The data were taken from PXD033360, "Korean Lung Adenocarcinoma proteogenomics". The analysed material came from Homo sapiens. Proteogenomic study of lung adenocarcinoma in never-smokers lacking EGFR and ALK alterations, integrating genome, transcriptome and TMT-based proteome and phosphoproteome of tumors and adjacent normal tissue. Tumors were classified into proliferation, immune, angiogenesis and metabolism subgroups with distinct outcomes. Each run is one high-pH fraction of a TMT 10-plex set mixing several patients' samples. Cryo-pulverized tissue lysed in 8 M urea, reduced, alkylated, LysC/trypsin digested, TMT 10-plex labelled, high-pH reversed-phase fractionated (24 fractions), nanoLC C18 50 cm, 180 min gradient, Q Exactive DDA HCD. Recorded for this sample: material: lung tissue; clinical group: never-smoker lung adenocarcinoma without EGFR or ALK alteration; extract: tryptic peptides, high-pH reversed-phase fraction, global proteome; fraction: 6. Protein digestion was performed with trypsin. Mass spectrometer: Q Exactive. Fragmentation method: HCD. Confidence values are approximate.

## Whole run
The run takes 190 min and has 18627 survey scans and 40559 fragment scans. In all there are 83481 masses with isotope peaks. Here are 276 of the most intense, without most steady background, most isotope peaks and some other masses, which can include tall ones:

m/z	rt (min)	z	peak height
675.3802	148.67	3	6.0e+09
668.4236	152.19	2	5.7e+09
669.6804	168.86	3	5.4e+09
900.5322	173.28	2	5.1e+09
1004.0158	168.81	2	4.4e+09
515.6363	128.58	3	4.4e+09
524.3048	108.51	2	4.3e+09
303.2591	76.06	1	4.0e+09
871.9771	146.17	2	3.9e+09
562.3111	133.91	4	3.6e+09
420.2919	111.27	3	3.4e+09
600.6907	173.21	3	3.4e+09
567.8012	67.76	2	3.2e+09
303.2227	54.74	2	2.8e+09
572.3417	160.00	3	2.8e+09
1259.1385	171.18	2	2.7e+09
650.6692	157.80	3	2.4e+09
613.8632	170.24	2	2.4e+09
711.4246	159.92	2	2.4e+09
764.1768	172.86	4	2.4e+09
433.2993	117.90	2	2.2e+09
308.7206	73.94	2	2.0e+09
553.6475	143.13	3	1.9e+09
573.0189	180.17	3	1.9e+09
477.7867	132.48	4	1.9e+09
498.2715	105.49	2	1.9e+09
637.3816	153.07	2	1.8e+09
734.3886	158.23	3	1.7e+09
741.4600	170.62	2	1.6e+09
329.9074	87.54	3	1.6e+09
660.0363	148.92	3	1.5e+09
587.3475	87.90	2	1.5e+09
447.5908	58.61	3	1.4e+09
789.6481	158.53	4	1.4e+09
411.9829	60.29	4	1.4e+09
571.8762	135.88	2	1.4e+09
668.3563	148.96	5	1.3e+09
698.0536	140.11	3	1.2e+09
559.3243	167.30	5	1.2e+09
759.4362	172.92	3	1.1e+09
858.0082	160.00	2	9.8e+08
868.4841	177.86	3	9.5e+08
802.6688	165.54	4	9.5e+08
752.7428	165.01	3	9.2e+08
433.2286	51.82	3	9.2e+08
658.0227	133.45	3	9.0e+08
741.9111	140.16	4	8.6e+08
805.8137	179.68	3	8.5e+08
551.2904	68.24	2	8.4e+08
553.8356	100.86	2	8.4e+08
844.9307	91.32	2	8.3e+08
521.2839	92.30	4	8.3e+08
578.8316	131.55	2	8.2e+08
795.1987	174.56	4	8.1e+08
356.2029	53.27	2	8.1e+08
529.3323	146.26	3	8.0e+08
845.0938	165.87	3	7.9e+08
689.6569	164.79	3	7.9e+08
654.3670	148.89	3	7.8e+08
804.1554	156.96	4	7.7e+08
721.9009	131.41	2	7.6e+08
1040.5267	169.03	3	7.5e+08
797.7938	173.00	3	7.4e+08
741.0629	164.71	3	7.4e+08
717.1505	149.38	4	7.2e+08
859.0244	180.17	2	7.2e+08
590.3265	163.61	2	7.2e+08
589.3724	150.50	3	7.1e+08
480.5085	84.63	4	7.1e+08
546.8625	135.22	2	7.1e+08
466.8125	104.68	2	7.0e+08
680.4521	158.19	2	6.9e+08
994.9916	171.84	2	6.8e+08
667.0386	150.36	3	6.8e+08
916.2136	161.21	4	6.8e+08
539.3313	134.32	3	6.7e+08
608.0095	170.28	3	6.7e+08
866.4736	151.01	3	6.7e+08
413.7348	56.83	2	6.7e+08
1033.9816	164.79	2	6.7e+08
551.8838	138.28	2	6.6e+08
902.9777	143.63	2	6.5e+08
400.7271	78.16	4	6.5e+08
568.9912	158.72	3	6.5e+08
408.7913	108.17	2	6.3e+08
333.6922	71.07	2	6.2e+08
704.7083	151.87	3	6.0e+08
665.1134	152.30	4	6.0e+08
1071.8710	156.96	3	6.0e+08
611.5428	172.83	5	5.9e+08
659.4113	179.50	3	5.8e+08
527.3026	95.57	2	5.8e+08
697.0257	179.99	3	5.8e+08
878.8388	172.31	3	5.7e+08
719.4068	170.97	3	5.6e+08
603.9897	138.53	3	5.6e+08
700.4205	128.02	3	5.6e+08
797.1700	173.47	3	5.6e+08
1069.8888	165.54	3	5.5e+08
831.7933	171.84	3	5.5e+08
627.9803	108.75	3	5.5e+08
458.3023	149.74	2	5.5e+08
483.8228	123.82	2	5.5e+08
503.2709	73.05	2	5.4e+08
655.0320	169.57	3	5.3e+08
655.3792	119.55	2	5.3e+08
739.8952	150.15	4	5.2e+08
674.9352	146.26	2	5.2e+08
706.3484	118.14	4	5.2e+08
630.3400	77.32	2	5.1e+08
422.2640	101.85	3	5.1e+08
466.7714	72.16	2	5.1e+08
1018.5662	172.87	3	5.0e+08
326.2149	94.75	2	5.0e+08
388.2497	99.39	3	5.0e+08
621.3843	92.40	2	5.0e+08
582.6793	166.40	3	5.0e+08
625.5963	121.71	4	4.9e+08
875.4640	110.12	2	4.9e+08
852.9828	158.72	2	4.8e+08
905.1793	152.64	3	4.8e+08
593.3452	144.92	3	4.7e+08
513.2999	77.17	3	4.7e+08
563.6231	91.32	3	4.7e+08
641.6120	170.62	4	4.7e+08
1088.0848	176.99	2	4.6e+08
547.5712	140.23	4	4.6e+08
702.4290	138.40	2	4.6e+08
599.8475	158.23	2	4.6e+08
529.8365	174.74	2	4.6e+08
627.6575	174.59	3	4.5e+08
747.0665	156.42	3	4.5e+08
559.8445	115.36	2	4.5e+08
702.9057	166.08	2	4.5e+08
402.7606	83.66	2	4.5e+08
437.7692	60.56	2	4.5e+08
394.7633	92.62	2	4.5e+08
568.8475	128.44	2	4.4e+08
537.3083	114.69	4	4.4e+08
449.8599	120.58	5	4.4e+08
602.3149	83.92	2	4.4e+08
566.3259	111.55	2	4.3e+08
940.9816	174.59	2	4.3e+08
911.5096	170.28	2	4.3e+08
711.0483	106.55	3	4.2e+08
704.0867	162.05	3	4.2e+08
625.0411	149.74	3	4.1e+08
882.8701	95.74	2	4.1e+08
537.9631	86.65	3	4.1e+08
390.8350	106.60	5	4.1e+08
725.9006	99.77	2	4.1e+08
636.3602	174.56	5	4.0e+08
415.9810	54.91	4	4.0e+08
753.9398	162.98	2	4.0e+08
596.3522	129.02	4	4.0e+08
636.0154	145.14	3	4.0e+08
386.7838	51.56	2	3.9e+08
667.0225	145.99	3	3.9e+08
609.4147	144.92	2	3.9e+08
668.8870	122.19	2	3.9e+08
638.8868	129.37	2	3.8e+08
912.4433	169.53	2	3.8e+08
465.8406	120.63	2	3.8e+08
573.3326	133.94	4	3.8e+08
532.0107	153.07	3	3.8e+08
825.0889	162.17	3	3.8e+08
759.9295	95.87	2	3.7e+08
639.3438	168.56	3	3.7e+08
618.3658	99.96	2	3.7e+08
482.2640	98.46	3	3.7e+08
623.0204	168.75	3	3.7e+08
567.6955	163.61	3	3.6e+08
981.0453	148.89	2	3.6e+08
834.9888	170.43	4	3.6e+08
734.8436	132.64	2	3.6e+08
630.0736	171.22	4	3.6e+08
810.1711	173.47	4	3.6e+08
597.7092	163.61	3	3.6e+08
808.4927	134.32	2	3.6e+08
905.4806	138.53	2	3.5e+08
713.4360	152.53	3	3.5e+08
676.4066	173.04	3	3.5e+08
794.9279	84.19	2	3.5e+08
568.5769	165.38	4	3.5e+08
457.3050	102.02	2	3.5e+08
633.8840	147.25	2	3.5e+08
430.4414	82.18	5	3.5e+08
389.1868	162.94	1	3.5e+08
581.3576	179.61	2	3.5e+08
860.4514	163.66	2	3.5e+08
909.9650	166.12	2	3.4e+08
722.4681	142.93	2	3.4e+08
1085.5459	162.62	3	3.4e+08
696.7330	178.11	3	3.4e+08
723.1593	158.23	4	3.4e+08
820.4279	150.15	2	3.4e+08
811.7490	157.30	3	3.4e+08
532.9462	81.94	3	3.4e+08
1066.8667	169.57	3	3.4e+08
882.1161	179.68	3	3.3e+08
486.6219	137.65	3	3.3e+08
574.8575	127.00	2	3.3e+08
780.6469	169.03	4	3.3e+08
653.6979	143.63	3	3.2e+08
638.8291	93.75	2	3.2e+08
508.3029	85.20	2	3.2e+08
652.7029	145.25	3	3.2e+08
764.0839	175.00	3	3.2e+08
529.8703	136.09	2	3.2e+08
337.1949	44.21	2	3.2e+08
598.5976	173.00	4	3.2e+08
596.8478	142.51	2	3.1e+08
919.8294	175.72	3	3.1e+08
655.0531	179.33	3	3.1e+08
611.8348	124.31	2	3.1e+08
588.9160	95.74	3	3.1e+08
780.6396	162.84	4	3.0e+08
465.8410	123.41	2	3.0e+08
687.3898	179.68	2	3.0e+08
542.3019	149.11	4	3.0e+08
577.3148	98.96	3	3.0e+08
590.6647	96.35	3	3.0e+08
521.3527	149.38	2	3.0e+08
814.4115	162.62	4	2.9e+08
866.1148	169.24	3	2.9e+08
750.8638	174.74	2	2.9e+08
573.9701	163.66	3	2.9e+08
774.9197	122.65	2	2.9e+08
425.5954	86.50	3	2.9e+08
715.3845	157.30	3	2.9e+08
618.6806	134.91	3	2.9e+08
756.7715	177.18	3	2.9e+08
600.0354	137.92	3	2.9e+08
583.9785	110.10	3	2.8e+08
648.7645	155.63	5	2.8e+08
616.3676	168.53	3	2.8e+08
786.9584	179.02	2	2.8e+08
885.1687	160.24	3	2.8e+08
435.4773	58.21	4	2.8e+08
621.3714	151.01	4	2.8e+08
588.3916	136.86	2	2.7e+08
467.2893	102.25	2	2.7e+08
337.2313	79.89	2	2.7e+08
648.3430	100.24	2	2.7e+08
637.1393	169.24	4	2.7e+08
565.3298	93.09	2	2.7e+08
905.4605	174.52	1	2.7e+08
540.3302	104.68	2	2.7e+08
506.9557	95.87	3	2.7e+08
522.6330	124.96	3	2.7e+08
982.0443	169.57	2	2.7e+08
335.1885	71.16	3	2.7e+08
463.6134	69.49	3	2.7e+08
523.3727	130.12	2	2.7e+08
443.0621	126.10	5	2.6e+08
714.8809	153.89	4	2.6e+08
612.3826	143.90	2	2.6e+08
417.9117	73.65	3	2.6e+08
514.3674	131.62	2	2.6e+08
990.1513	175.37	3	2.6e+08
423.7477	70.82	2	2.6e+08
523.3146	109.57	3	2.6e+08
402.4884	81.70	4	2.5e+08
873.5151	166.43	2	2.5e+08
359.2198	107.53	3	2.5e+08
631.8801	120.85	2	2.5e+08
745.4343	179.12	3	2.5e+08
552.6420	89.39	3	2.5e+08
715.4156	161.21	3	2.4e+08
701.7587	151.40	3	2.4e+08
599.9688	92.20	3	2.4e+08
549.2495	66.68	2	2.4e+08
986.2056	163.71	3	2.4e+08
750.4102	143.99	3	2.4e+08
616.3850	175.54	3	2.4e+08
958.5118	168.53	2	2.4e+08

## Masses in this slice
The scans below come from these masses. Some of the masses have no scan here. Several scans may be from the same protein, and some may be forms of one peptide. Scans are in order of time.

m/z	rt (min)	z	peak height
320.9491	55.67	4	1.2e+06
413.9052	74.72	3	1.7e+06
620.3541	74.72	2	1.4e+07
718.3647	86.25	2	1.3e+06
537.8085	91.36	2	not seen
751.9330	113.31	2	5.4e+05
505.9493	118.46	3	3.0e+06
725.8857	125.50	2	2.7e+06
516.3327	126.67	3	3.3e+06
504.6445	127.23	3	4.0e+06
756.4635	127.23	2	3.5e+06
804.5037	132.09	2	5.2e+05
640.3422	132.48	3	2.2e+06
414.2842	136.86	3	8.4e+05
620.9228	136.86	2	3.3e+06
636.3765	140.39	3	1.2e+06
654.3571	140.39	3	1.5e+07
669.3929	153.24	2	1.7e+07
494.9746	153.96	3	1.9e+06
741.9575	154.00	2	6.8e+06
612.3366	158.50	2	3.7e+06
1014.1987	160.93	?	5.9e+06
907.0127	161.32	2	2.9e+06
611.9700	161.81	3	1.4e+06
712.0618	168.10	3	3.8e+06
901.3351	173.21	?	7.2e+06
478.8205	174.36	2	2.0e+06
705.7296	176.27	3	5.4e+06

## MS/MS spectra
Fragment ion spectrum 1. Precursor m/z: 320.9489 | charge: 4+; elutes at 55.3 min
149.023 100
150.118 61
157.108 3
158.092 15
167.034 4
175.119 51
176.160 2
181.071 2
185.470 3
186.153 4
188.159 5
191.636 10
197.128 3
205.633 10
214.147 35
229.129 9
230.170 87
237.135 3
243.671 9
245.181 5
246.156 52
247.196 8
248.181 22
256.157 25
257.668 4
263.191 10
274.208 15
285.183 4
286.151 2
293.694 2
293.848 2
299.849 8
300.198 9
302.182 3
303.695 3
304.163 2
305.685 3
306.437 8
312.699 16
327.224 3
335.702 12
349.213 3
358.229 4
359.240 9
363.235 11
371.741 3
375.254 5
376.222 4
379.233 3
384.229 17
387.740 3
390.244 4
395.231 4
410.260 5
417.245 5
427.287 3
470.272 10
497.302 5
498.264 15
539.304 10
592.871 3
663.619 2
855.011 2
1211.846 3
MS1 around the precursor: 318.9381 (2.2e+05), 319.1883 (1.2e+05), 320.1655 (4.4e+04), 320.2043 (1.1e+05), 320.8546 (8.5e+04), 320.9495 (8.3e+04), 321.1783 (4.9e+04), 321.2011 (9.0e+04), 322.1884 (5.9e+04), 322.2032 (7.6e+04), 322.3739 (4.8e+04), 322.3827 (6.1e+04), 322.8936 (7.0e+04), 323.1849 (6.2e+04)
Candidate: [TMT6plex]-QRPPRLER
Chance of being right: 0.99
Protein: Segment polarity protein dishevelled homolog DVL-2 (DVL2, O14641)
Peak annotations:
mz,ion
157.108,y1-H2O
158.092,y1-NH3
175.119,y1
230.170,intact tag
257.668,b2^2
286.151,y2-H2O
304.163,y2
335.702,y5^2
358.229,b1
384.229,y6^2
417.245,y3
497.302,b2-NH3

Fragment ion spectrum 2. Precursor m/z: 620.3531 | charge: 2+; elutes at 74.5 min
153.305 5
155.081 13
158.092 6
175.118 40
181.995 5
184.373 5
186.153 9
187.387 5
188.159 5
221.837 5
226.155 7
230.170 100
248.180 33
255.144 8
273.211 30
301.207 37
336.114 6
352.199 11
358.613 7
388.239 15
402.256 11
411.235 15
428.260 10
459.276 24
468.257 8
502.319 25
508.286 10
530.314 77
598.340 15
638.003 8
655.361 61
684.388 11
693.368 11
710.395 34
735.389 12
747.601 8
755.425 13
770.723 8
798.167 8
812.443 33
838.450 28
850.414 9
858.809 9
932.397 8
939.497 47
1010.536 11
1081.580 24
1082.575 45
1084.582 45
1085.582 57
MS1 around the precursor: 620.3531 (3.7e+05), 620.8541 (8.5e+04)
Candidate: [TMT6plex]-ATGAPGAGPGVR
Chance of being right: 0.99
Protein: Sterol 26-hydroxylase, mitochondrial (CYP27A1, Q02318)
Peak annotations:
mz,ion
155.081,internal PG
158.092,y1-NH3
175.118,y1
230.170,intact tag
273.211,a1
301.207,b1
402.256,b2
411.235,y4-NH3
428.260,y4
459.276,b3
468.257,y5-NH3
502.319,a4
530.314,b4
684.388,b6
693.368,y8-NH3
710.395,y8
755.425,b7
812.443,b8
838.450,y10
939.497,y11

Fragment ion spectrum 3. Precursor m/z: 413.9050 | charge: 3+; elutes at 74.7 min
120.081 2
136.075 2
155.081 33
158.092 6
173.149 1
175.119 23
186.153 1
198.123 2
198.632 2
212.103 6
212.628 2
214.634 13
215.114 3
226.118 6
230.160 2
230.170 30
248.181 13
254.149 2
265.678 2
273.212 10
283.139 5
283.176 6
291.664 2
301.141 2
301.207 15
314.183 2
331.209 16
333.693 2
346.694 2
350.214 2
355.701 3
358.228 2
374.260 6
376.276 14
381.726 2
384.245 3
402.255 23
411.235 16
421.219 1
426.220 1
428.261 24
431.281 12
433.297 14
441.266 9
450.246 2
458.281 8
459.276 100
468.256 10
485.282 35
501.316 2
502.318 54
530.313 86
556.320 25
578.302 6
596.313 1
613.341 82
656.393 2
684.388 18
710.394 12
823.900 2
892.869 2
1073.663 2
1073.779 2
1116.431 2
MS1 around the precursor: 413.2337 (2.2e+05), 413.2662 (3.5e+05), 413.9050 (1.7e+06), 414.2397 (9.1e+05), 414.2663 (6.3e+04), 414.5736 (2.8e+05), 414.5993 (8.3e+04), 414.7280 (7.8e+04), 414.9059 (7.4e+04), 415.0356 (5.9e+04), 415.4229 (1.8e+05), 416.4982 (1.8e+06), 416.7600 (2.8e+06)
Same neutral mass as scan 2, in a different charge state and at about the same time. Shared peaks include scan 2's b1, b2, b3, b4, b6, y1, y4 and y8.
Candidate: [TMT6plex]-ATGAPGAGPGVR
Chance of being right: 0.99
Protein: Sterol 26-hydroxylase, mitochondrial (CYP27A1, Q02318)
Peak annotations:
mz,ion
155.081,internal PG
158.092,y1-NH3
175.119,y1
212.103,internal GPG
214.634,y4^2
226.118,internal GAP
230.170,intact tag
254.149,internal PGV
273.212,a1
283.139,internal GAPG
301.207,b1
314.183,y3-NH3
331.209,y3
355.701,y8^2
374.260,a2
384.245,b2-H2O
402.255,b2
411.235,y4-NH3
428.261,y4
431.281,a3
441.266,b3-H2O
459.276,b3
468.256,y5-NH3
485.282,y5
502.318,a4
530.313,b4
556.320,y6
596.313,y7-NH3
613.341,y7
656.393,a6
684.388,b6
710.394,y8

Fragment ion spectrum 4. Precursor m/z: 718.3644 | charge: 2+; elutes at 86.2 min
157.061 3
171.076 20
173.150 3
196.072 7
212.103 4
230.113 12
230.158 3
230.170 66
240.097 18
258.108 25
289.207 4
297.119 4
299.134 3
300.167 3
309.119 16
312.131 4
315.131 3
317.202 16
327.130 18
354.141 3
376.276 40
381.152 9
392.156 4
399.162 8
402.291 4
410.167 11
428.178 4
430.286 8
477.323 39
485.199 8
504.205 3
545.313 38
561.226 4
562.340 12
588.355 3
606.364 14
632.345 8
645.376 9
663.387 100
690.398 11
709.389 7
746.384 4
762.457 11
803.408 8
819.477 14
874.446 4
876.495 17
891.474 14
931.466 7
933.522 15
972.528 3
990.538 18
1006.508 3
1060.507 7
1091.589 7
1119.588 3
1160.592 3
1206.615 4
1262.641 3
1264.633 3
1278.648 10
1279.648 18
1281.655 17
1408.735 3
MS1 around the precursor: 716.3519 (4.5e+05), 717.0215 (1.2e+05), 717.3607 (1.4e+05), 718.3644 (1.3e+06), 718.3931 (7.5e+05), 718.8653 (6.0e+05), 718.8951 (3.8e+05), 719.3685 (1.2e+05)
Candidate: [Acetyl]-AGSSTGGGGVGETK[TMT6plex]
Chance of being right: 0.99
Protein: Segment polarity protein dishevelled homolog DVL-2 (DVL2, O14641)
Peak annotations:
mz,ion
171.076,b2
230.113,a3
230.170,intact tag
240.097,b3-H2O
258.108,b3
327.130,b4-H2O
376.276,y1
428.178,b5-H2O
477.323,y2
485.199,b6-H2O
588.355,y3-H2O
606.364,y3
645.376,y4-H2O
663.387,y4
762.457,y5
819.477,y6
876.495,y7
933.522,y8
972.528,y9-H2O
990.538,y9
1091.589,y10
Probably mixed in: [TMT6plex]-SLDSNGAGEK[TMT6plex]/2 at m/z 718.39, with b2 430.286, b3 545.313, y3 562.340, b4 632.345, y5 690.398, b5 746.384, b6 803.408, b7 874.446, y7 891.474, b8 931.466, b9 1060.507, y9 1119.588

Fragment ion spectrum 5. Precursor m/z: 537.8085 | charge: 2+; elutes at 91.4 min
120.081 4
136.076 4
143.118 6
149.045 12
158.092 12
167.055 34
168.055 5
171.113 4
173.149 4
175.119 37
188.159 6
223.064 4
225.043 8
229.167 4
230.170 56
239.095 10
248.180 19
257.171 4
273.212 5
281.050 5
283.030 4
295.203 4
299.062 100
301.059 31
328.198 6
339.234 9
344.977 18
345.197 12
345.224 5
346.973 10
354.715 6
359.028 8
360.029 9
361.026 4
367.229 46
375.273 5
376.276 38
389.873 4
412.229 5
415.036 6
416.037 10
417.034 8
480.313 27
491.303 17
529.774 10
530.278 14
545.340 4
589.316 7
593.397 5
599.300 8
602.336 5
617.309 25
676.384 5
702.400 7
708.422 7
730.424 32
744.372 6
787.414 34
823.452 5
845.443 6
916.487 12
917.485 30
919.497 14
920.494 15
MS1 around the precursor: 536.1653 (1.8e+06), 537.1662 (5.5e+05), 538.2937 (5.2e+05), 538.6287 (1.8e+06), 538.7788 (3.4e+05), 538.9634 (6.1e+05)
Candidate: [TMT6plex]-DGQSLGIR
Chance of being right: 0.99
Protein: InaD-like protein (PATJ, Q8NI35)
Peak annotations:
mz,ion
158.092,y1-NH3
175.119,y1
230.170,intact tag
328.198,y3-NH3
345.197,b1
345.224,y3
530.278,b3
545.340,y5
589.316,a4
599.300,b4-H2O
617.309,b4
730.424,y7
787.414,b6

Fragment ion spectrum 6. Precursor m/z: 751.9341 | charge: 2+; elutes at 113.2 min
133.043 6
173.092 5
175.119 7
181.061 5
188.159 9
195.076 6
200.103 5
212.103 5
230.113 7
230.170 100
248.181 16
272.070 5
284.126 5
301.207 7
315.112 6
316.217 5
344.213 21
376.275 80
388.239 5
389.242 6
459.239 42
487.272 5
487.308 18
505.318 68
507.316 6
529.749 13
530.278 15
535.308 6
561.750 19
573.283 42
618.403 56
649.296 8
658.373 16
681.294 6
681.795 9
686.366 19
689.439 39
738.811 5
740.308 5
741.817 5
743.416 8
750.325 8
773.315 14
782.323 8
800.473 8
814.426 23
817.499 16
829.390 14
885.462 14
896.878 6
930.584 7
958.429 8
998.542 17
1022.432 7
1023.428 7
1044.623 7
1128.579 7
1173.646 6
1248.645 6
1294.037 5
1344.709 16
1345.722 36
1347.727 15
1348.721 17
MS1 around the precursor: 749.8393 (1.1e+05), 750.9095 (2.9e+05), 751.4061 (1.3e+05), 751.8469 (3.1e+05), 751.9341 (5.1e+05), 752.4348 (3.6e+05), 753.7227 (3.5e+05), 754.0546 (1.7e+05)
Candidate: [TMT6plex]-NDNIQALEK[TMT6plex]
Chance of being right: 0.99
Protein: InaD-like protein (PATJ, Q8NI35)
Peak annotations:
mz,ion
200.103,internal QA
230.170,intact tag
316.217,a1
344.213,b1
376.275,y1
459.239,b2
487.308,y2-H2O
505.318,y2
573.283,b3
618.403,y3
658.373,a4
686.366,b4
689.439,y4
743.416,prec-NH3^2
800.473,y5-NH3
814.426,b5
817.499,y5
885.462,b6
930.584,y6
998.542,b7
1044.623,y7

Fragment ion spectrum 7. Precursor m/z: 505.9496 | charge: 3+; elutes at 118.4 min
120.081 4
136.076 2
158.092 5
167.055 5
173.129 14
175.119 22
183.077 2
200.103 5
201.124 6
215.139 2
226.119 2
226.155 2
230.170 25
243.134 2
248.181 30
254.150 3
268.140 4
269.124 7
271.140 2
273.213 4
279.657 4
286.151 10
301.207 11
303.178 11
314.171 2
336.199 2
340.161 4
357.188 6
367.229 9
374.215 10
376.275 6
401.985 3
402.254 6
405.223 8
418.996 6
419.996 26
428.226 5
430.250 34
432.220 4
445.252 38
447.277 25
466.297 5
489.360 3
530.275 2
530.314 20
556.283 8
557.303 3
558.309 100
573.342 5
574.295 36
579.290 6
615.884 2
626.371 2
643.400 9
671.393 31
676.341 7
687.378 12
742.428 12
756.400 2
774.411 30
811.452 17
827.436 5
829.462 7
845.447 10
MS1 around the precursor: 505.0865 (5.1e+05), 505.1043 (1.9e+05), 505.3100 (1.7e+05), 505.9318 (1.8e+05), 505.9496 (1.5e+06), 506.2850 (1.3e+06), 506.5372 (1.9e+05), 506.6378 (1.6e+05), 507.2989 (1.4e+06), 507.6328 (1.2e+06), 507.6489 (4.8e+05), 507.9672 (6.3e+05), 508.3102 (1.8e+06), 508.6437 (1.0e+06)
Candidate: [TMT6plex]-AEQLASLEAAQR
Chance of being right: 0.99
Protein: Tight junction protein ZO-3 (TJP3, O95049)
Peak annotations:
mz,ion
158.092,y1-NH3
173.129,internal SL-CO
175.119,y1
200.103,internal AQ
201.124,internal SL
215.139,internal LE-CO
230.170,intact tag
243.134,internal LE
271.140,internal AAQ
273.213,a1
286.151,y2-NH3
301.207,b1
303.178,y2
314.171,internal LEA
357.188,y3-NH3
374.215,y3
402.254,a2
428.226,y4-NH3
430.250,b2
445.252,y4
530.314,a3
556.283,y5-H2O
558.309,b3
574.295,y5
643.400,a4
671.393,b4
687.378,y6
742.428,b5
756.400,y7-H2O
774.411,y7
811.452,b6-H2O
827.436,y8-H2O
829.462,b6
845.447,y8

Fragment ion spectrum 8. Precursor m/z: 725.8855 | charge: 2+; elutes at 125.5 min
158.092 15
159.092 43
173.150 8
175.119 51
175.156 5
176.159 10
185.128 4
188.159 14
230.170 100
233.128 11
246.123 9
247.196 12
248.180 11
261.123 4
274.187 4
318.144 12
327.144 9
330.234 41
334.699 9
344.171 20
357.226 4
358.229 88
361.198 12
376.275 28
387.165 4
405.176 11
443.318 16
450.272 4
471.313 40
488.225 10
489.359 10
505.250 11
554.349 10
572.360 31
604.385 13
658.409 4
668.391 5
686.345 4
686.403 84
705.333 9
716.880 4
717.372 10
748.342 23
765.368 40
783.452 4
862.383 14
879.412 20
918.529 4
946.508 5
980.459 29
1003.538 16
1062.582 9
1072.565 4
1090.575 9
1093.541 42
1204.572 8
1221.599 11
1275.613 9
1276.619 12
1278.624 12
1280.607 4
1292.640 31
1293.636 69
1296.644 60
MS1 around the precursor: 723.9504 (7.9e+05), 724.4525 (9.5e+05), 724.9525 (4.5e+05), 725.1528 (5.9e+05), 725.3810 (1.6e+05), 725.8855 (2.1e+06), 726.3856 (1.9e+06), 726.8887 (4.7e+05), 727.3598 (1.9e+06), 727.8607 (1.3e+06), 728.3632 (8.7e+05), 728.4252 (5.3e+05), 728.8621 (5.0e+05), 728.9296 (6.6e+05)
Candidate: [TMT6plex]-QLTNPYGSWR
Chance of being right: 0.99
Protein: Large ribosomal subunit protein mL45 (MRPL45, Q9BRJ2)
Peak annotations:
mz,ion
158.092,y1-NH3
159.092,immonium W
175.119,y1
230.170,intact tag
233.128,internal PY-CO
261.123,internal PY
318.144,internal PYG
330.234,a1
344.171,y2-NH3
358.229,b1
361.198,y2
405.176,internal PYGS
443.318,a2
471.313,b2
488.225,y4-NH3
505.250,y4
554.349,b3-H2O
572.360,b3
658.409,a4
668.391,b4-H2O
686.403,b4
716.880,prec-H2O^2
717.372,prec-NH3^2
748.342,y6-NH3
765.368,y6
783.452,b5
862.383,y7-NH3
879.412,y7
980.459,y8
1003.538,b7
1062.582,a8
1072.565,b8-H2O
1090.575,b8
1093.541,y9

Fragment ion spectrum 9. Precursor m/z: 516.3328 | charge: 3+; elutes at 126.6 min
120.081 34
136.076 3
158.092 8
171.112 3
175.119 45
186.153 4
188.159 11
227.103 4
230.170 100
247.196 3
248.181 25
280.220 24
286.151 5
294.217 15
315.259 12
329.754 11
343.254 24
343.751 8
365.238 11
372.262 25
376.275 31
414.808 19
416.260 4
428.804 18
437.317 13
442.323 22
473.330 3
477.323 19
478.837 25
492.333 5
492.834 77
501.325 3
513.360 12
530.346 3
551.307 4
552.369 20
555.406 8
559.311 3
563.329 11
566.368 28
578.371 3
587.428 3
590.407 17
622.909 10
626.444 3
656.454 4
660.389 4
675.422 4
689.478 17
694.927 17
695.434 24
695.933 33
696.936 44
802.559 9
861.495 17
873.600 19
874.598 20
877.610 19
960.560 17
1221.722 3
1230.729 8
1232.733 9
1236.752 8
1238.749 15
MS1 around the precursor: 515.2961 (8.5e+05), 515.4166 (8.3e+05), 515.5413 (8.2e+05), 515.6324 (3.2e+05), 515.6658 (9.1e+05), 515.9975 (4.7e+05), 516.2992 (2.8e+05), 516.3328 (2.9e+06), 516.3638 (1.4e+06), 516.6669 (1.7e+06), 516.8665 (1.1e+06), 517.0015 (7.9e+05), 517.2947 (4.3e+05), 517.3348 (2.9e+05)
Candidate: [TMT6plex]-K[TMT6plex]VGLQFLQR
Chance of being right: 0.99
Protein: Sterol 26-hydroxylase, mitochondrial (CYP27A1, Q02318)
Peak annotations:
mz,ion
120.081,immonium F
158.092,y1-NH3
175.119,y1
230.170,intact tag
286.151,y2-NH3
294.217,b1^2
343.751,b2^2
372.262,b3^2
416.260,y3
428.804,b4^2
492.834,b5^2
563.329,y4
566.368,b6^2
587.428,b1
622.909,b7^2
861.495,y7
960.560,y8

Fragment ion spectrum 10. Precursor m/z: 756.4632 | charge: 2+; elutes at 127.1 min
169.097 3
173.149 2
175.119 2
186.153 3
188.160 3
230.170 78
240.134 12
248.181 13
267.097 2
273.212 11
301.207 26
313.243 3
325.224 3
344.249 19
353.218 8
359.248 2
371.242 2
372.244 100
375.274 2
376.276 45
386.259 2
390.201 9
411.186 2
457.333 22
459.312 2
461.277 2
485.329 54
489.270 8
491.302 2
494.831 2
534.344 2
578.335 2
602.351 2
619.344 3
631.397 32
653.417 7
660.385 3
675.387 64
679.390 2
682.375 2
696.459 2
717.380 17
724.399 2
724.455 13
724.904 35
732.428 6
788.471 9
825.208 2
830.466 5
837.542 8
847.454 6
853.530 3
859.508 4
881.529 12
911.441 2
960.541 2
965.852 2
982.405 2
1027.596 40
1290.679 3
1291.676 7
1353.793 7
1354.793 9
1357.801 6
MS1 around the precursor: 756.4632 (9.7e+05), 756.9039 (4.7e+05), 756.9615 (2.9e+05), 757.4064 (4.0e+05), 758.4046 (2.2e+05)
Candidate: [TMT6plex]-AAIPAALPSDK[TMT6plex]
Chance of being right: 0.99
Protein: Sterol 26-hydroxylase, mitochondrial (CYP27A1, Q02318)
Peak annotations:
mz,ion
169.097,internal PA
230.170,intact tag
240.134,internal PAA
273.212,a1
301.207,b1
344.249,a2
353.218,internal AIPA
359.248,y1-NH3
372.244,b2
376.276,y1
457.333,a3
485.329,b3
491.302,y2
578.335,y3
653.417,b5
675.387,y4
696.459,a6
724.455,b6
788.471,y5
837.542,b7
859.508,y6
1027.596,y8

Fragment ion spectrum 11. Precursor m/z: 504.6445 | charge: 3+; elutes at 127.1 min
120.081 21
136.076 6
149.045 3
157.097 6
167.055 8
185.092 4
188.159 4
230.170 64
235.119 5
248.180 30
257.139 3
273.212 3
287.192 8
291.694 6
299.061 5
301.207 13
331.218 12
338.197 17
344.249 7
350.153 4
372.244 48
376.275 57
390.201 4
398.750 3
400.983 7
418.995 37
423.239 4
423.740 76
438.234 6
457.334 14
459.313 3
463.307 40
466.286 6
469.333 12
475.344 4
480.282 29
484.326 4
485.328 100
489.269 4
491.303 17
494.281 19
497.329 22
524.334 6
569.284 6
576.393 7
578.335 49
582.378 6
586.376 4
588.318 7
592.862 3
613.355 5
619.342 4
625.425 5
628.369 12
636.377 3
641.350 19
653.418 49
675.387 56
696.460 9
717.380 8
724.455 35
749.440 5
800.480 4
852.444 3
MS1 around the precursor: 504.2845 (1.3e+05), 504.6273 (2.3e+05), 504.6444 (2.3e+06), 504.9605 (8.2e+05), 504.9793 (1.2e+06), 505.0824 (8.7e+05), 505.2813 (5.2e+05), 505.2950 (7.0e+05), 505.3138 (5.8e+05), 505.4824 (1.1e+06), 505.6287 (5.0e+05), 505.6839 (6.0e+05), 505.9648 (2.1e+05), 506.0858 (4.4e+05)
The same neutral mass as scan 10, in a different charge state and at about the same time. The peaks in common include scan 10's b2, b3, b5, b6, y1, y2, y3 and y4.
Candidate: [TMT6plex]-AAIPAALPSDK[TMT6plex]
Chance of being right: 0.99
Protein: Sterol 26-hydroxylase, mitochondrial (CYP27A1, Q02318)
Peak annotations:
mz,ion
157.097,internal PS-CO
185.092,internal PS
230.170,intact tag
273.212,a1
301.207,b1
338.197,y4^2
344.249,a2
372.244,b2
376.275,y1
457.334,a3
485.328,b3
491.303,y2
578.335,y3
582.378,b4
625.425,a5
653.418,b5
675.387,y4
696.460,a6
724.455,b6

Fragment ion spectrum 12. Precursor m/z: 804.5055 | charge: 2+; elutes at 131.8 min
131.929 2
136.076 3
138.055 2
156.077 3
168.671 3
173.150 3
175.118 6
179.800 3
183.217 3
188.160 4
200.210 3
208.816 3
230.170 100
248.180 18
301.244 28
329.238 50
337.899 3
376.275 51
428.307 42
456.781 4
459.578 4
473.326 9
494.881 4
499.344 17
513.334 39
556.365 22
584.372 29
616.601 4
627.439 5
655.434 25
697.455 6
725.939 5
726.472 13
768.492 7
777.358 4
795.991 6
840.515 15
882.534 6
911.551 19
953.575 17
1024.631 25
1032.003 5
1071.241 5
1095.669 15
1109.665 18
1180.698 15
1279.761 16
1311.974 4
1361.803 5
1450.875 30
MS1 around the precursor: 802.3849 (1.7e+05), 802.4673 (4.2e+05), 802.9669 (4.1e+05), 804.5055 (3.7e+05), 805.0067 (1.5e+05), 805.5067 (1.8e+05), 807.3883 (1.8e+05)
Candidate: [TMT6plex]-VVAGVANALAHK[TMT6plex]
Chance of being right: 0.99
Protein: Hemoglobin subunit beta (HBB, P68871) (or a close relative)
Peak annotations:
mz,ion
230.170,intact tag
301.244,a1
329.238,b1
376.275,y1
428.307,b2
499.344,b3
513.334,y2
556.365,b4
584.372,y3
627.439,a5
655.434,b5
697.455,y4
726.472,b6
768.492,y5
795.991,prec-NH3^2
840.515,b7
882.534,y6
911.551,b8
953.575,y7
1024.631,b9
1095.669,b10
1109.665,y9
1180.698,y10
1279.761,y11

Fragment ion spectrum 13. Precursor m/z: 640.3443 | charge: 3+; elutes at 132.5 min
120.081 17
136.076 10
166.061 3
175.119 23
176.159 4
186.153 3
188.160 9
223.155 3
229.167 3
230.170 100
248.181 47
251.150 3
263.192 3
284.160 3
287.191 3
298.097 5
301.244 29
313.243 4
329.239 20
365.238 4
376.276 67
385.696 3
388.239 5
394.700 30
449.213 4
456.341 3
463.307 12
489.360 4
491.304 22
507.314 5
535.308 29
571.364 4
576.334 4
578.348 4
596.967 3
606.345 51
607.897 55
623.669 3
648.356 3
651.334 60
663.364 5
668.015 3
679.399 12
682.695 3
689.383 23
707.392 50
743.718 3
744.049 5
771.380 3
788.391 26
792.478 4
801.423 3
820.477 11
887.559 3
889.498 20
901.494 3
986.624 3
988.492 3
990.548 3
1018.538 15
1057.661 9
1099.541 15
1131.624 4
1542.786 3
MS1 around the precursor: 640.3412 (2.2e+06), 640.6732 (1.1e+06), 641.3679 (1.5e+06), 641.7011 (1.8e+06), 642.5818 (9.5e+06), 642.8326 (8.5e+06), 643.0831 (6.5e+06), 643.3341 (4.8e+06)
Candidate: [TMT6plex]-GTFATLS[Dehydrated]ELHC[Carbamidomethyl]DK[TMT6plex]
Chance of being right: 0.75
Could also be: [TMT6plex]-GTFATLSE[Dehydrated]LHC[Carbamidomethyl]DK[TMT6plex] [0.15]
The fragments leave the site open.
Protein: Hemoglobin subunit beta (HBB, P68871) (or a close relative)
Peak annotations, taking the likeliest candidate:
mz,ion
120.081,immonium F
223.155,internal LH-CO
230.170,intact tag
251.150,internal LH
284.160,internal TLS[Dehydrated]
287.191,b1
298.097,internal HC[Carbamidomethyl]
376.276,y1
385.696,y4-H2O^2
388.239,b2
394.700,y4^2
449.213,internal S[Dehydrated]ELH
491.304,y2
507.314,a3
535.308,b3
578.348,a4
606.345,b4
651.334,y3
679.399,a5
689.383,b5-H2O
707.392,b5
788.391,y4
792.478,a6
820.477,b6
889.498,b7
990.548,a8
1018.538,b8
1099.541,y7
1131.624,b9

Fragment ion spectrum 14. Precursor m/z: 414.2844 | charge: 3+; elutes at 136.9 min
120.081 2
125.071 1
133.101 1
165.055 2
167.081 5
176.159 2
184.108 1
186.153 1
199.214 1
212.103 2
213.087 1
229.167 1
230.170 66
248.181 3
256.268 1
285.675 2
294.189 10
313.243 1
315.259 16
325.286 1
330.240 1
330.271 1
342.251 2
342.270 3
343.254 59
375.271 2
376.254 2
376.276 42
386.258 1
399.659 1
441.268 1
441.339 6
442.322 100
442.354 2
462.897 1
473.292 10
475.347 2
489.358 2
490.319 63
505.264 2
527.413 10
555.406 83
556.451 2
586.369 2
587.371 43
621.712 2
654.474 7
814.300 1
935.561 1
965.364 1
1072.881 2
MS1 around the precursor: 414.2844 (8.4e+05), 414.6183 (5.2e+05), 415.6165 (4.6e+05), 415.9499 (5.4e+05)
Candidate: [TMT6plex]-IVLVPNK[TMT6plex]
Chance of being right: 0.99
Protein: Sterol 26-hydroxylase, mitochondrial (CYP27A1, Q02318)
Peak annotations:
mz,ion
184.108,internal PN-CO
212.103,internal PN
230.170,intact tag
285.675,y3-NH3^2
294.189,y3^2
315.259,a1
343.254,b1
376.276,y1
442.322,b2
473.292,y2-NH3
490.319,y2
527.413,a3
555.406,b3
587.371,y3
654.474,b4

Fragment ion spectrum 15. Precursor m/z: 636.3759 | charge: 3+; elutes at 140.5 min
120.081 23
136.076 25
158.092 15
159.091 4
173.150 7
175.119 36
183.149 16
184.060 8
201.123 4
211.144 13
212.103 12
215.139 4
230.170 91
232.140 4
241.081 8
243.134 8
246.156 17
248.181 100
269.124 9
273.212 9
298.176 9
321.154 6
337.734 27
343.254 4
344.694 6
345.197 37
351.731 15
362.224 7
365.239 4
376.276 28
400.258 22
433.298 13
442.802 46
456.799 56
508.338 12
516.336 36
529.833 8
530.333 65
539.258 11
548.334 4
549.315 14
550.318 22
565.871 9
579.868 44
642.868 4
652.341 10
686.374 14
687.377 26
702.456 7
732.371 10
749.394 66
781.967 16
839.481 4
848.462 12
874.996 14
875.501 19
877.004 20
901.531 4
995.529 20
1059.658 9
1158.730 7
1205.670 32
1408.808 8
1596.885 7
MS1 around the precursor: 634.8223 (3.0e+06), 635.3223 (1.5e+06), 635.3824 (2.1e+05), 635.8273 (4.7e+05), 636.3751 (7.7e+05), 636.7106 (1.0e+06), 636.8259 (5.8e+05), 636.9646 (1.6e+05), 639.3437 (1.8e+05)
Candidate: [TMT6plex]-DK[TMT6plex]PIFVPLSNYR
Chance of being right: 0.99
Protein: Napsin-A (NAPSA, O96009)
Peak annotations:
mz,ion
120.081,immonium F
136.076,immonium Y
158.092,y1-NH3
175.119,y1
183.149,internal PI-CO
201.123,internal LS
211.144,internal PI
230.170,intact tag
298.176,internal PLS
321.154,y2-NH3
345.197,b1
351.731,b2^2
400.258,b3^2
456.799,b4^2
530.333,b5^2
539.258,y4
579.868,b6^2
652.341,y5
702.456,b2
732.371,y6-NH3
749.394,y6
781.967,y11^2
848.462,y7
995.529,y8
1059.658,b5
1158.730,b6
1205.670,y10

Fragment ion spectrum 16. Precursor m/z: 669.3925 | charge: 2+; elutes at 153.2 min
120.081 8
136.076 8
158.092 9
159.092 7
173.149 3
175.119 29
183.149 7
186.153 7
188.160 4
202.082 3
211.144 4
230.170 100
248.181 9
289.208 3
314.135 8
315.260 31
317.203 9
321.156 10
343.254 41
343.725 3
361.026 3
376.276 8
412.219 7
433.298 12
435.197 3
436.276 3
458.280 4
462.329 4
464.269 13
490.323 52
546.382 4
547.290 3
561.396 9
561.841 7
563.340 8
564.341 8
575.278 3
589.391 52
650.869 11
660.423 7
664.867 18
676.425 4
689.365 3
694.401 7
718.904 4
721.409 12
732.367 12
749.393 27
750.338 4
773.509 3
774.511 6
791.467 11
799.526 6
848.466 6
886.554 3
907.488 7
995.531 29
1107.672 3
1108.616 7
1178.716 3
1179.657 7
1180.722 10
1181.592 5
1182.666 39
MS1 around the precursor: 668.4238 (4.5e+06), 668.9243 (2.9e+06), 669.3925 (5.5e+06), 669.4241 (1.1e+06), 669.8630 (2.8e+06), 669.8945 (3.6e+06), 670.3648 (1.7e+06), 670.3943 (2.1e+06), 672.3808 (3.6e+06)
Against scan 15, this peptide measures about 569.34 Da lighter. Shared peaks include scan 15's y1, y6, y7 and y8. Moved by the same mass: that scan's b5 to 490.323 (b2 here), b6 to 589.391 (b3 here).
Candidate: [TMT6plex]-IFVPLSNYR
Chance of being right: 0.99
Protein: Napsin-A (NAPSA, O96009)
Peak annotations:
mz,ion
120.081,immonium F
136.076,immonium Y
158.092,y1-NH3
175.119,y1
183.149,internal PL-CO
202.082,internal SN
211.144,internal PL
230.170,intact tag
315.260,a1
321.156,y2-NH3
343.254,b1
412.219,internal PLSN
435.197,y3-NH3
462.329,a2
490.323,b2
561.396,a3
589.391,b3
732.367,y6-NH3
749.393,y6
799.526,b5
848.466,y7
886.554,b6
995.531,y8

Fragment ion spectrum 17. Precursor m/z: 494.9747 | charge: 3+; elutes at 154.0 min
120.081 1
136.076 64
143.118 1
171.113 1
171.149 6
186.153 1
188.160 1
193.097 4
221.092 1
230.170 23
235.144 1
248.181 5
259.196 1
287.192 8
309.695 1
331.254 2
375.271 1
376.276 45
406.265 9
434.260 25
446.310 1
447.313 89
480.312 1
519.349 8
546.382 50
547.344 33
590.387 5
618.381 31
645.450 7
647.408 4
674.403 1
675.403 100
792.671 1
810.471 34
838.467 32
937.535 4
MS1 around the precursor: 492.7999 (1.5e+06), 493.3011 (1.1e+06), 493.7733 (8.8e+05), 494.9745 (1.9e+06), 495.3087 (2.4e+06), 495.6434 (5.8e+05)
Candidate: [TMT6plex]-GFLAGYVVAK[TMT6plex]
Chance of being right: 0.99
Protein: SLC35A4 upstream open reading frame protein (SLC35A4, L0R6Q1)
Peak annotations:
mz,ion
120.081,immonium F
136.076,immonium Y
143.118,internal VA-CO
171.113,internal VA
193.097,internal GY-CO
221.092,internal GY
230.170,intact tag
259.196,a1
287.192,b1
376.276,y1
406.265,a2
434.260,b2
447.313,y2
519.349,a3
546.382,y3
547.344,b3
590.387,a4
618.381,b4
645.450,y4
647.408,a5
675.403,b5
810.471,a6
838.467,b6
937.535,b7

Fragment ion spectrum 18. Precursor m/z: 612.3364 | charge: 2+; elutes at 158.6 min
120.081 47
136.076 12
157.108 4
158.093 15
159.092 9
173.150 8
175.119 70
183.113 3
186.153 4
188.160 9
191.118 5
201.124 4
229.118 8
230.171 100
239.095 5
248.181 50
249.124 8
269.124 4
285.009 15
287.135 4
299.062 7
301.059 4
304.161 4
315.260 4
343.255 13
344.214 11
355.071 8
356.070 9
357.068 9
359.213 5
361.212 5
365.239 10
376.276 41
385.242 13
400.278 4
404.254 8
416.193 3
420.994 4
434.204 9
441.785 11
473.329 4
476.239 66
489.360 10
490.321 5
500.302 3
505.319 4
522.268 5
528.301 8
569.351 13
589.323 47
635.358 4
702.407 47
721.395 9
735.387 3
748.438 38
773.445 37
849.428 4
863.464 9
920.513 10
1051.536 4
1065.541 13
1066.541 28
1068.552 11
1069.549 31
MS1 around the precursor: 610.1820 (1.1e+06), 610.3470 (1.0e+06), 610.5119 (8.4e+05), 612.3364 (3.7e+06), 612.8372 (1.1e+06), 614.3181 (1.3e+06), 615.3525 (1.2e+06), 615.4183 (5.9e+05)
Candidate: [TMT6plex]-MDLLAFER
Chance of being right: 0.99
Protein: SWI/SNF-related matrix-associated actin-dependent regulator of chromatin subfamily D member 1 (SMARCD1, Q96GM5) (or a close relative)
Peak annotations:
mz,ion
120.081,immonium F
157.108,y1-H2O
158.093,y1-NH3
175.119,y1
201.124,internal DL-CO
229.118,internal DL
230.171,intact tag
287.135,y2-NH3
304.161,y2
361.212,b1
434.204,y3-NH3
476.239,b2
522.268,y4
589.323,b3
635.358,y5
702.407,b4
748.438,y6
773.445,b5
863.464,y7
920.513,b6

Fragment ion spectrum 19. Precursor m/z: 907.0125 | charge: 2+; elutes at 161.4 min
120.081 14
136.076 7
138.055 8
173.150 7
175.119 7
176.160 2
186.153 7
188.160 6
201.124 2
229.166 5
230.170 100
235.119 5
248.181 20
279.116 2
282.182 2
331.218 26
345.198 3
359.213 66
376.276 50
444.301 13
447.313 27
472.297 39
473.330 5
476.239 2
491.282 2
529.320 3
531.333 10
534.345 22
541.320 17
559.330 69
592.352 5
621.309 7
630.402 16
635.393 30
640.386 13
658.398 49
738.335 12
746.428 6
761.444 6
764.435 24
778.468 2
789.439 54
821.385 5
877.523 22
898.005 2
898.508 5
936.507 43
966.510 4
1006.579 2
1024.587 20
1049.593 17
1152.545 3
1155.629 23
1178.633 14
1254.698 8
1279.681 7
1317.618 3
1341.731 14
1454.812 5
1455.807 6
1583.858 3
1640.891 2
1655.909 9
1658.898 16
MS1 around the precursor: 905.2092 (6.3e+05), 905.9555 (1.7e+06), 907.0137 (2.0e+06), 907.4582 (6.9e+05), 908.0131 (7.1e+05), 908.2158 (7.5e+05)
Candidate: [TMT6plex]-ELSVMFIETSAK[TMT6plex]
Chance of being right: 0.99
Protein: Ras-related protein Rab-6B (RAB6B, Q9NRW1)
Peak annotations:
mz,ion
120.081,immonium F
201.124,internal LS
230.170,intact tag
279.116,internal MF
331.218,a1
359.213,b1
376.276,y1
444.301,a2
447.313,y2
472.297,b2
531.333,a3
534.345,y3
541.320,b3-H2O
559.330,b3
630.402,a4
635.393,y4
640.386,b4-H2O
658.398,b4
746.428,y5-H2O
761.444,a5
764.435,y5
789.439,b5
877.523,y6
898.005,prec-H2O^2
898.508,prec-NH3^2
936.507,b6
1006.579,y7-H2O
1024.587,y7
1049.593,b7
1155.629,y8
1178.633,b8
1254.698,y9
1279.681,b9
1341.731,y10
1454.812,y11
1455.807,y11 13C

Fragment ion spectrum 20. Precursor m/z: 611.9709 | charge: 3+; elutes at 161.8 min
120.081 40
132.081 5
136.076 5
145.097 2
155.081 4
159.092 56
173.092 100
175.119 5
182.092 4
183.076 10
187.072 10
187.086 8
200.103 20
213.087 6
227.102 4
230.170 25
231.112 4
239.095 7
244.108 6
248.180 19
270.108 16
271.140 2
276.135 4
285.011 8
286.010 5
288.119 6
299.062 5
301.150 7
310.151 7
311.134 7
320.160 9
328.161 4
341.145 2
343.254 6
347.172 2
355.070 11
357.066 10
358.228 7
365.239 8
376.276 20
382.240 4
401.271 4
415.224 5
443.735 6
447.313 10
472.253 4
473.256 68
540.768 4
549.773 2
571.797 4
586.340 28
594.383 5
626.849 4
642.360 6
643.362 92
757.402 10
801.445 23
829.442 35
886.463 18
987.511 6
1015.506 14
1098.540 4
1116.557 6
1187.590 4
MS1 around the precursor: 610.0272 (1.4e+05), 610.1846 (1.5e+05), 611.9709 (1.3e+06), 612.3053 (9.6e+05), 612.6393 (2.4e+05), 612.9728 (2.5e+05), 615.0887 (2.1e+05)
Candidate: [TMT6plex]-GADLGWGETAQAQFPG
Chance of being right: 0.99
Protein: Napsin-A (NAPSA, O96009)
Peak annotations:
mz,ion
120.081,immonium F
155.081,y2-H2O
159.092,immonium W
173.092,y2
187.072,internal AD
200.103,internal AQ
230.170,intact tag
244.108,internal GW
270.108,internal GET-H2O
271.140,internal AQA
276.135,internal QF
288.119,internal GET
301.150,internal TAQ
320.160,y3
328.161,internal QAQ
347.172,internal AQF
358.228,b2
473.256,b3
586.340,b4
643.362,b5
801.445,a6
829.442,b6
886.463,b7
987.511,a8
1015.506,b8
1098.540,b9-H2O
1116.557,b9
1187.590,b10

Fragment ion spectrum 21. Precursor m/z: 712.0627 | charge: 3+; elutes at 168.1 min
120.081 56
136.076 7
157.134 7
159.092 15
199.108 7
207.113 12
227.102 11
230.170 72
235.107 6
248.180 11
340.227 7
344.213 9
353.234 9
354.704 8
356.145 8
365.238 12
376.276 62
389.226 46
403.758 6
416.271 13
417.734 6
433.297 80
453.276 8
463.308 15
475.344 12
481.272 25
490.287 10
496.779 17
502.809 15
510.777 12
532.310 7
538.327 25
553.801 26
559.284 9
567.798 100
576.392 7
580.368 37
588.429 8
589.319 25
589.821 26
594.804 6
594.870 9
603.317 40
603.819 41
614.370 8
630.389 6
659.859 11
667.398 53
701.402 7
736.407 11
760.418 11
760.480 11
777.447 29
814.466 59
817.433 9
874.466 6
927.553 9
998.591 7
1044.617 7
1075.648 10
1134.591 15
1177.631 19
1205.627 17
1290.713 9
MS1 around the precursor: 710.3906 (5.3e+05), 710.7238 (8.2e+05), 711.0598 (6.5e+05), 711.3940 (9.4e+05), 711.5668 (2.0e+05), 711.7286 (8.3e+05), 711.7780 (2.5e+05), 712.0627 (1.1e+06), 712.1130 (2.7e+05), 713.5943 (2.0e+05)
Candidate: [TMT6plex]-RYLDGWNAIFSFGK[TMT6plex] picked at isotope +2
Chance of being right: 0.99
Protein: Sterol 26-hydroxylase, mitochondrial (CYP27A1, Q02318)
Peak annotations:
mz,ion
120.081,immonium F
136.076,immonium Y
159.092,immonium W
207.113,internal FS-CO
230.170,intact tag
235.107,internal FS
376.276,y1
389.226,b4^2
416.271,y2-NH3
417.734,b5^2
433.297,y2
510.777,b6^2
532.310,b2-NH3
559.284,b7-NH3^2
567.798,b7^2
580.368,y3
594.804,b8-NH3^2
603.317,b8^2
603.819,b8^2 13C
659.859,b9^2
667.398,y4
760.418,b4-NH3
777.447,b4
814.466,y5
817.433,b5-NH3
927.553,y6
998.591,y7
1134.591,b7
1177.631,a8
1205.627,b8

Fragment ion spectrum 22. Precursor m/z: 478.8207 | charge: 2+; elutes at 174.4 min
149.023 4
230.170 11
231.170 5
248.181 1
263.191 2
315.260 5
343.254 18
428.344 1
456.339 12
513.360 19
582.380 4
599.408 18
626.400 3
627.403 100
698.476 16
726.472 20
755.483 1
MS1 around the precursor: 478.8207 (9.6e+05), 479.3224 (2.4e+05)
Candidate: [TMT6plex]-LLGNVLV
Chance of being right: 0.95
Protein: Hemoglobin subunit beta (HBB, P68871) (or a close relative)
Peak annotations:
mz,ion
230.170,intact tag
231.170,y2
315.260,a1
343.254,b1
428.344,a2
456.339,b2
513.360,b3
599.408,a4
627.403,b4
698.476,a5
726.472,b5

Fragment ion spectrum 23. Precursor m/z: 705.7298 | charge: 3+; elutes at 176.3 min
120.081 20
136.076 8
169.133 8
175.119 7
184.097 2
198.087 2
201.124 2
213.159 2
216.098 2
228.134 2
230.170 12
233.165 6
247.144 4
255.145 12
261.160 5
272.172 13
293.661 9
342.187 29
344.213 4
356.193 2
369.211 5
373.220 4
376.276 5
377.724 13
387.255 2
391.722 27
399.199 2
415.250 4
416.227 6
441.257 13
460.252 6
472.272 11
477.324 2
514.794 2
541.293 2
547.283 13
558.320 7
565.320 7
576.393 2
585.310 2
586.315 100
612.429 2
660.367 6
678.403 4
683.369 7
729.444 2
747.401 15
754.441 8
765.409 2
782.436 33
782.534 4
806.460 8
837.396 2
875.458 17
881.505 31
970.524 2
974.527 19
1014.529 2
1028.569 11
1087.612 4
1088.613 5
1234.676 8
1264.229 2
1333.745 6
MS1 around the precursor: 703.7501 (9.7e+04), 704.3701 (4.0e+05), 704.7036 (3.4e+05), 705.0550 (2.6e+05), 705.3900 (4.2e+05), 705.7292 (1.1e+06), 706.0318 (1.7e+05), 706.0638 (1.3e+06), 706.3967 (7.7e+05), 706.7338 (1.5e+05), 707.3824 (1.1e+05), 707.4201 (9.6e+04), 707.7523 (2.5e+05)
Candidate: [TMT6plex]-NAGNPVVFIVQSLSSTPR
Chance of being right: 0.99
Protein: InaD-like protein (PATJ, Q8NI35)
Peak annotations:
mz,ion
120.081,immonium F
175.119,y1
198.087,internal QS-H2O
201.124,internal SL
213.159,internal IV
216.098,internal QS
228.134,internal VQ
230.170,intact tag
233.165,internal FI-CO
247.144,internal VF
255.145,y2-NH3
261.160,internal FI
272.172,y2
344.213,b1
356.193,y3-NH3
373.220,y3
387.255,a2
415.250,b2
460.252,y4
472.272,b3
547.283,y5
558.320,a4
586.315,b4
660.367,y6
683.369,b5
747.401,y7
754.441,a6
765.409,b6-NH3
782.436,b6
875.458,y8
881.505,b7
974.527,y9
1028.569,b8
1087.612,y10
1088.613,y10 13C
1234.676,y11
1333.745,y12

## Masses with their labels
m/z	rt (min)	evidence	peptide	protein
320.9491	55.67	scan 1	[TMT6plex]-QRPPRLER	DVL2
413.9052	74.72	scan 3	[TMT6plex]-ATGAPGAGPGVR	CYP27A1
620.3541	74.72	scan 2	[TMT6plex]-ATGAPGAGPGVR	CYP27A1
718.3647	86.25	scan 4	[Acetyl]-AGSSTGGGGVGETK[TMT6plex]	DVL2
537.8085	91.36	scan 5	[TMT6plex]-DGQSLGIR	PATJ
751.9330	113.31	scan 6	[TMT6plex]-NDNIQALEK[TMT6plex]	PATJ
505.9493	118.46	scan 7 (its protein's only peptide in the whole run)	[TMT6plex]-AEQLASLEAAQR	TJP3 (rests on one peptide)
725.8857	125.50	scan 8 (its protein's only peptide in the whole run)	[TMT6plex]-QLTNPYGSWR	MRPL45 (rests on one peptide)
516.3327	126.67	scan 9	[TMT6plex]-K[TMT6plex]VGLQFLQR	CYP27A1
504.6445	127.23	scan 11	[TMT6plex]-AAIPAALPSDK[TMT6plex]	CYP27A1
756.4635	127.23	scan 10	[TMT6plex]-AAIPAALPSDK[TMT6plex]	CYP27A1
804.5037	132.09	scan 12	[TMT6plex]-VVAGVANALAHK[TMT6plex]	HBB (or a close relative)
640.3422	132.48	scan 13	[TMT6plex]-GTFATLS[Dehydrated]ELHC[Carbamidomethyl]DK[TMT6plex] (site uncertain)	HBB (or a close relative)
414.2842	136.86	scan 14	[TMT6plex]-IVLVPNK[TMT6plex]	CYP27A1
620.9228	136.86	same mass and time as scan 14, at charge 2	[TMT6plex]-IVLVPNK[TMT6plex]	CYP27A1
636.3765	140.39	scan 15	[TMT6plex]-DK[TMT6plex]PIFVPLSNYR	NAPSA
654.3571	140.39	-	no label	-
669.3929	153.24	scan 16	[TMT6plex]-IFVPLSNYR	NAPSA
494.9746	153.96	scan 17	[TMT6plex]-GFLAGYVVAK[TMT6plex]	SLC35A4
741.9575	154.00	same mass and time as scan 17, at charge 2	[TMT6plex]-GFLAGYVVAK[TMT6plex]	SLC35A4
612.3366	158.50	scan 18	[TMT6plex]-MDLLAFER	SMARCD1 (or a close relative)
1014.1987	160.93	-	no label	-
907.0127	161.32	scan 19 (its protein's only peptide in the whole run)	[TMT6plex]-ELSVMFIETSAK[TMT6plex]	RAB6B (rests on one peptide)
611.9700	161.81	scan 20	[TMT6plex]-GADLGWGETAQAQFPG	NAPSA
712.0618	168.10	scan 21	[TMT6plex]-RYLDGWNAIFSFGK[TMT6plex] picked at isotope +2	CYP27A1
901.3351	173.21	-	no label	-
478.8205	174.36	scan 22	[TMT6plex]-LLGNVLV	HBB (or a close relative)
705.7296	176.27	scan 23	[TMT6plex]-NAGNPVVFIVQSLSSTPR	PATJ

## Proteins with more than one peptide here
- Scans 1 and 4: 2 peptides of Segment polarity protein dishevelled homolog DVL-2 (DVL2, O14641). These scans cover residues 2-15 and 242-249 of its 736 residues.
- Scans 2, 3, 9, 10, 11, 14 and 21: 5 peptides of Sterol 26-hydroxylase, mitochondrial (CYP27A1, Q02318). These scans cover residues 29-51, 270-283 and 514-529 of its 531 residues.
- Scans 5, 6 and 23: 3 peptides of InaD-like protein (PATJ, Q8NI35). These scans cover residues 372-379, 507-515 and 1147-1164 of its 1801 residues.
- Scans 12, 13 and 22: 3 peptides of Hemoglobin subunit beta (HBB, P68871). These scans cover residues 84-96, 106-112 and 134-145 of its 147 residues. 2 of the peptides could also come from a close relative.
- Scans 15, 16 and 20: 3 peptides of Napsin-A (NAPSA, O96009). These scans cover residues 63-74 and 405-420 of its 420 residues.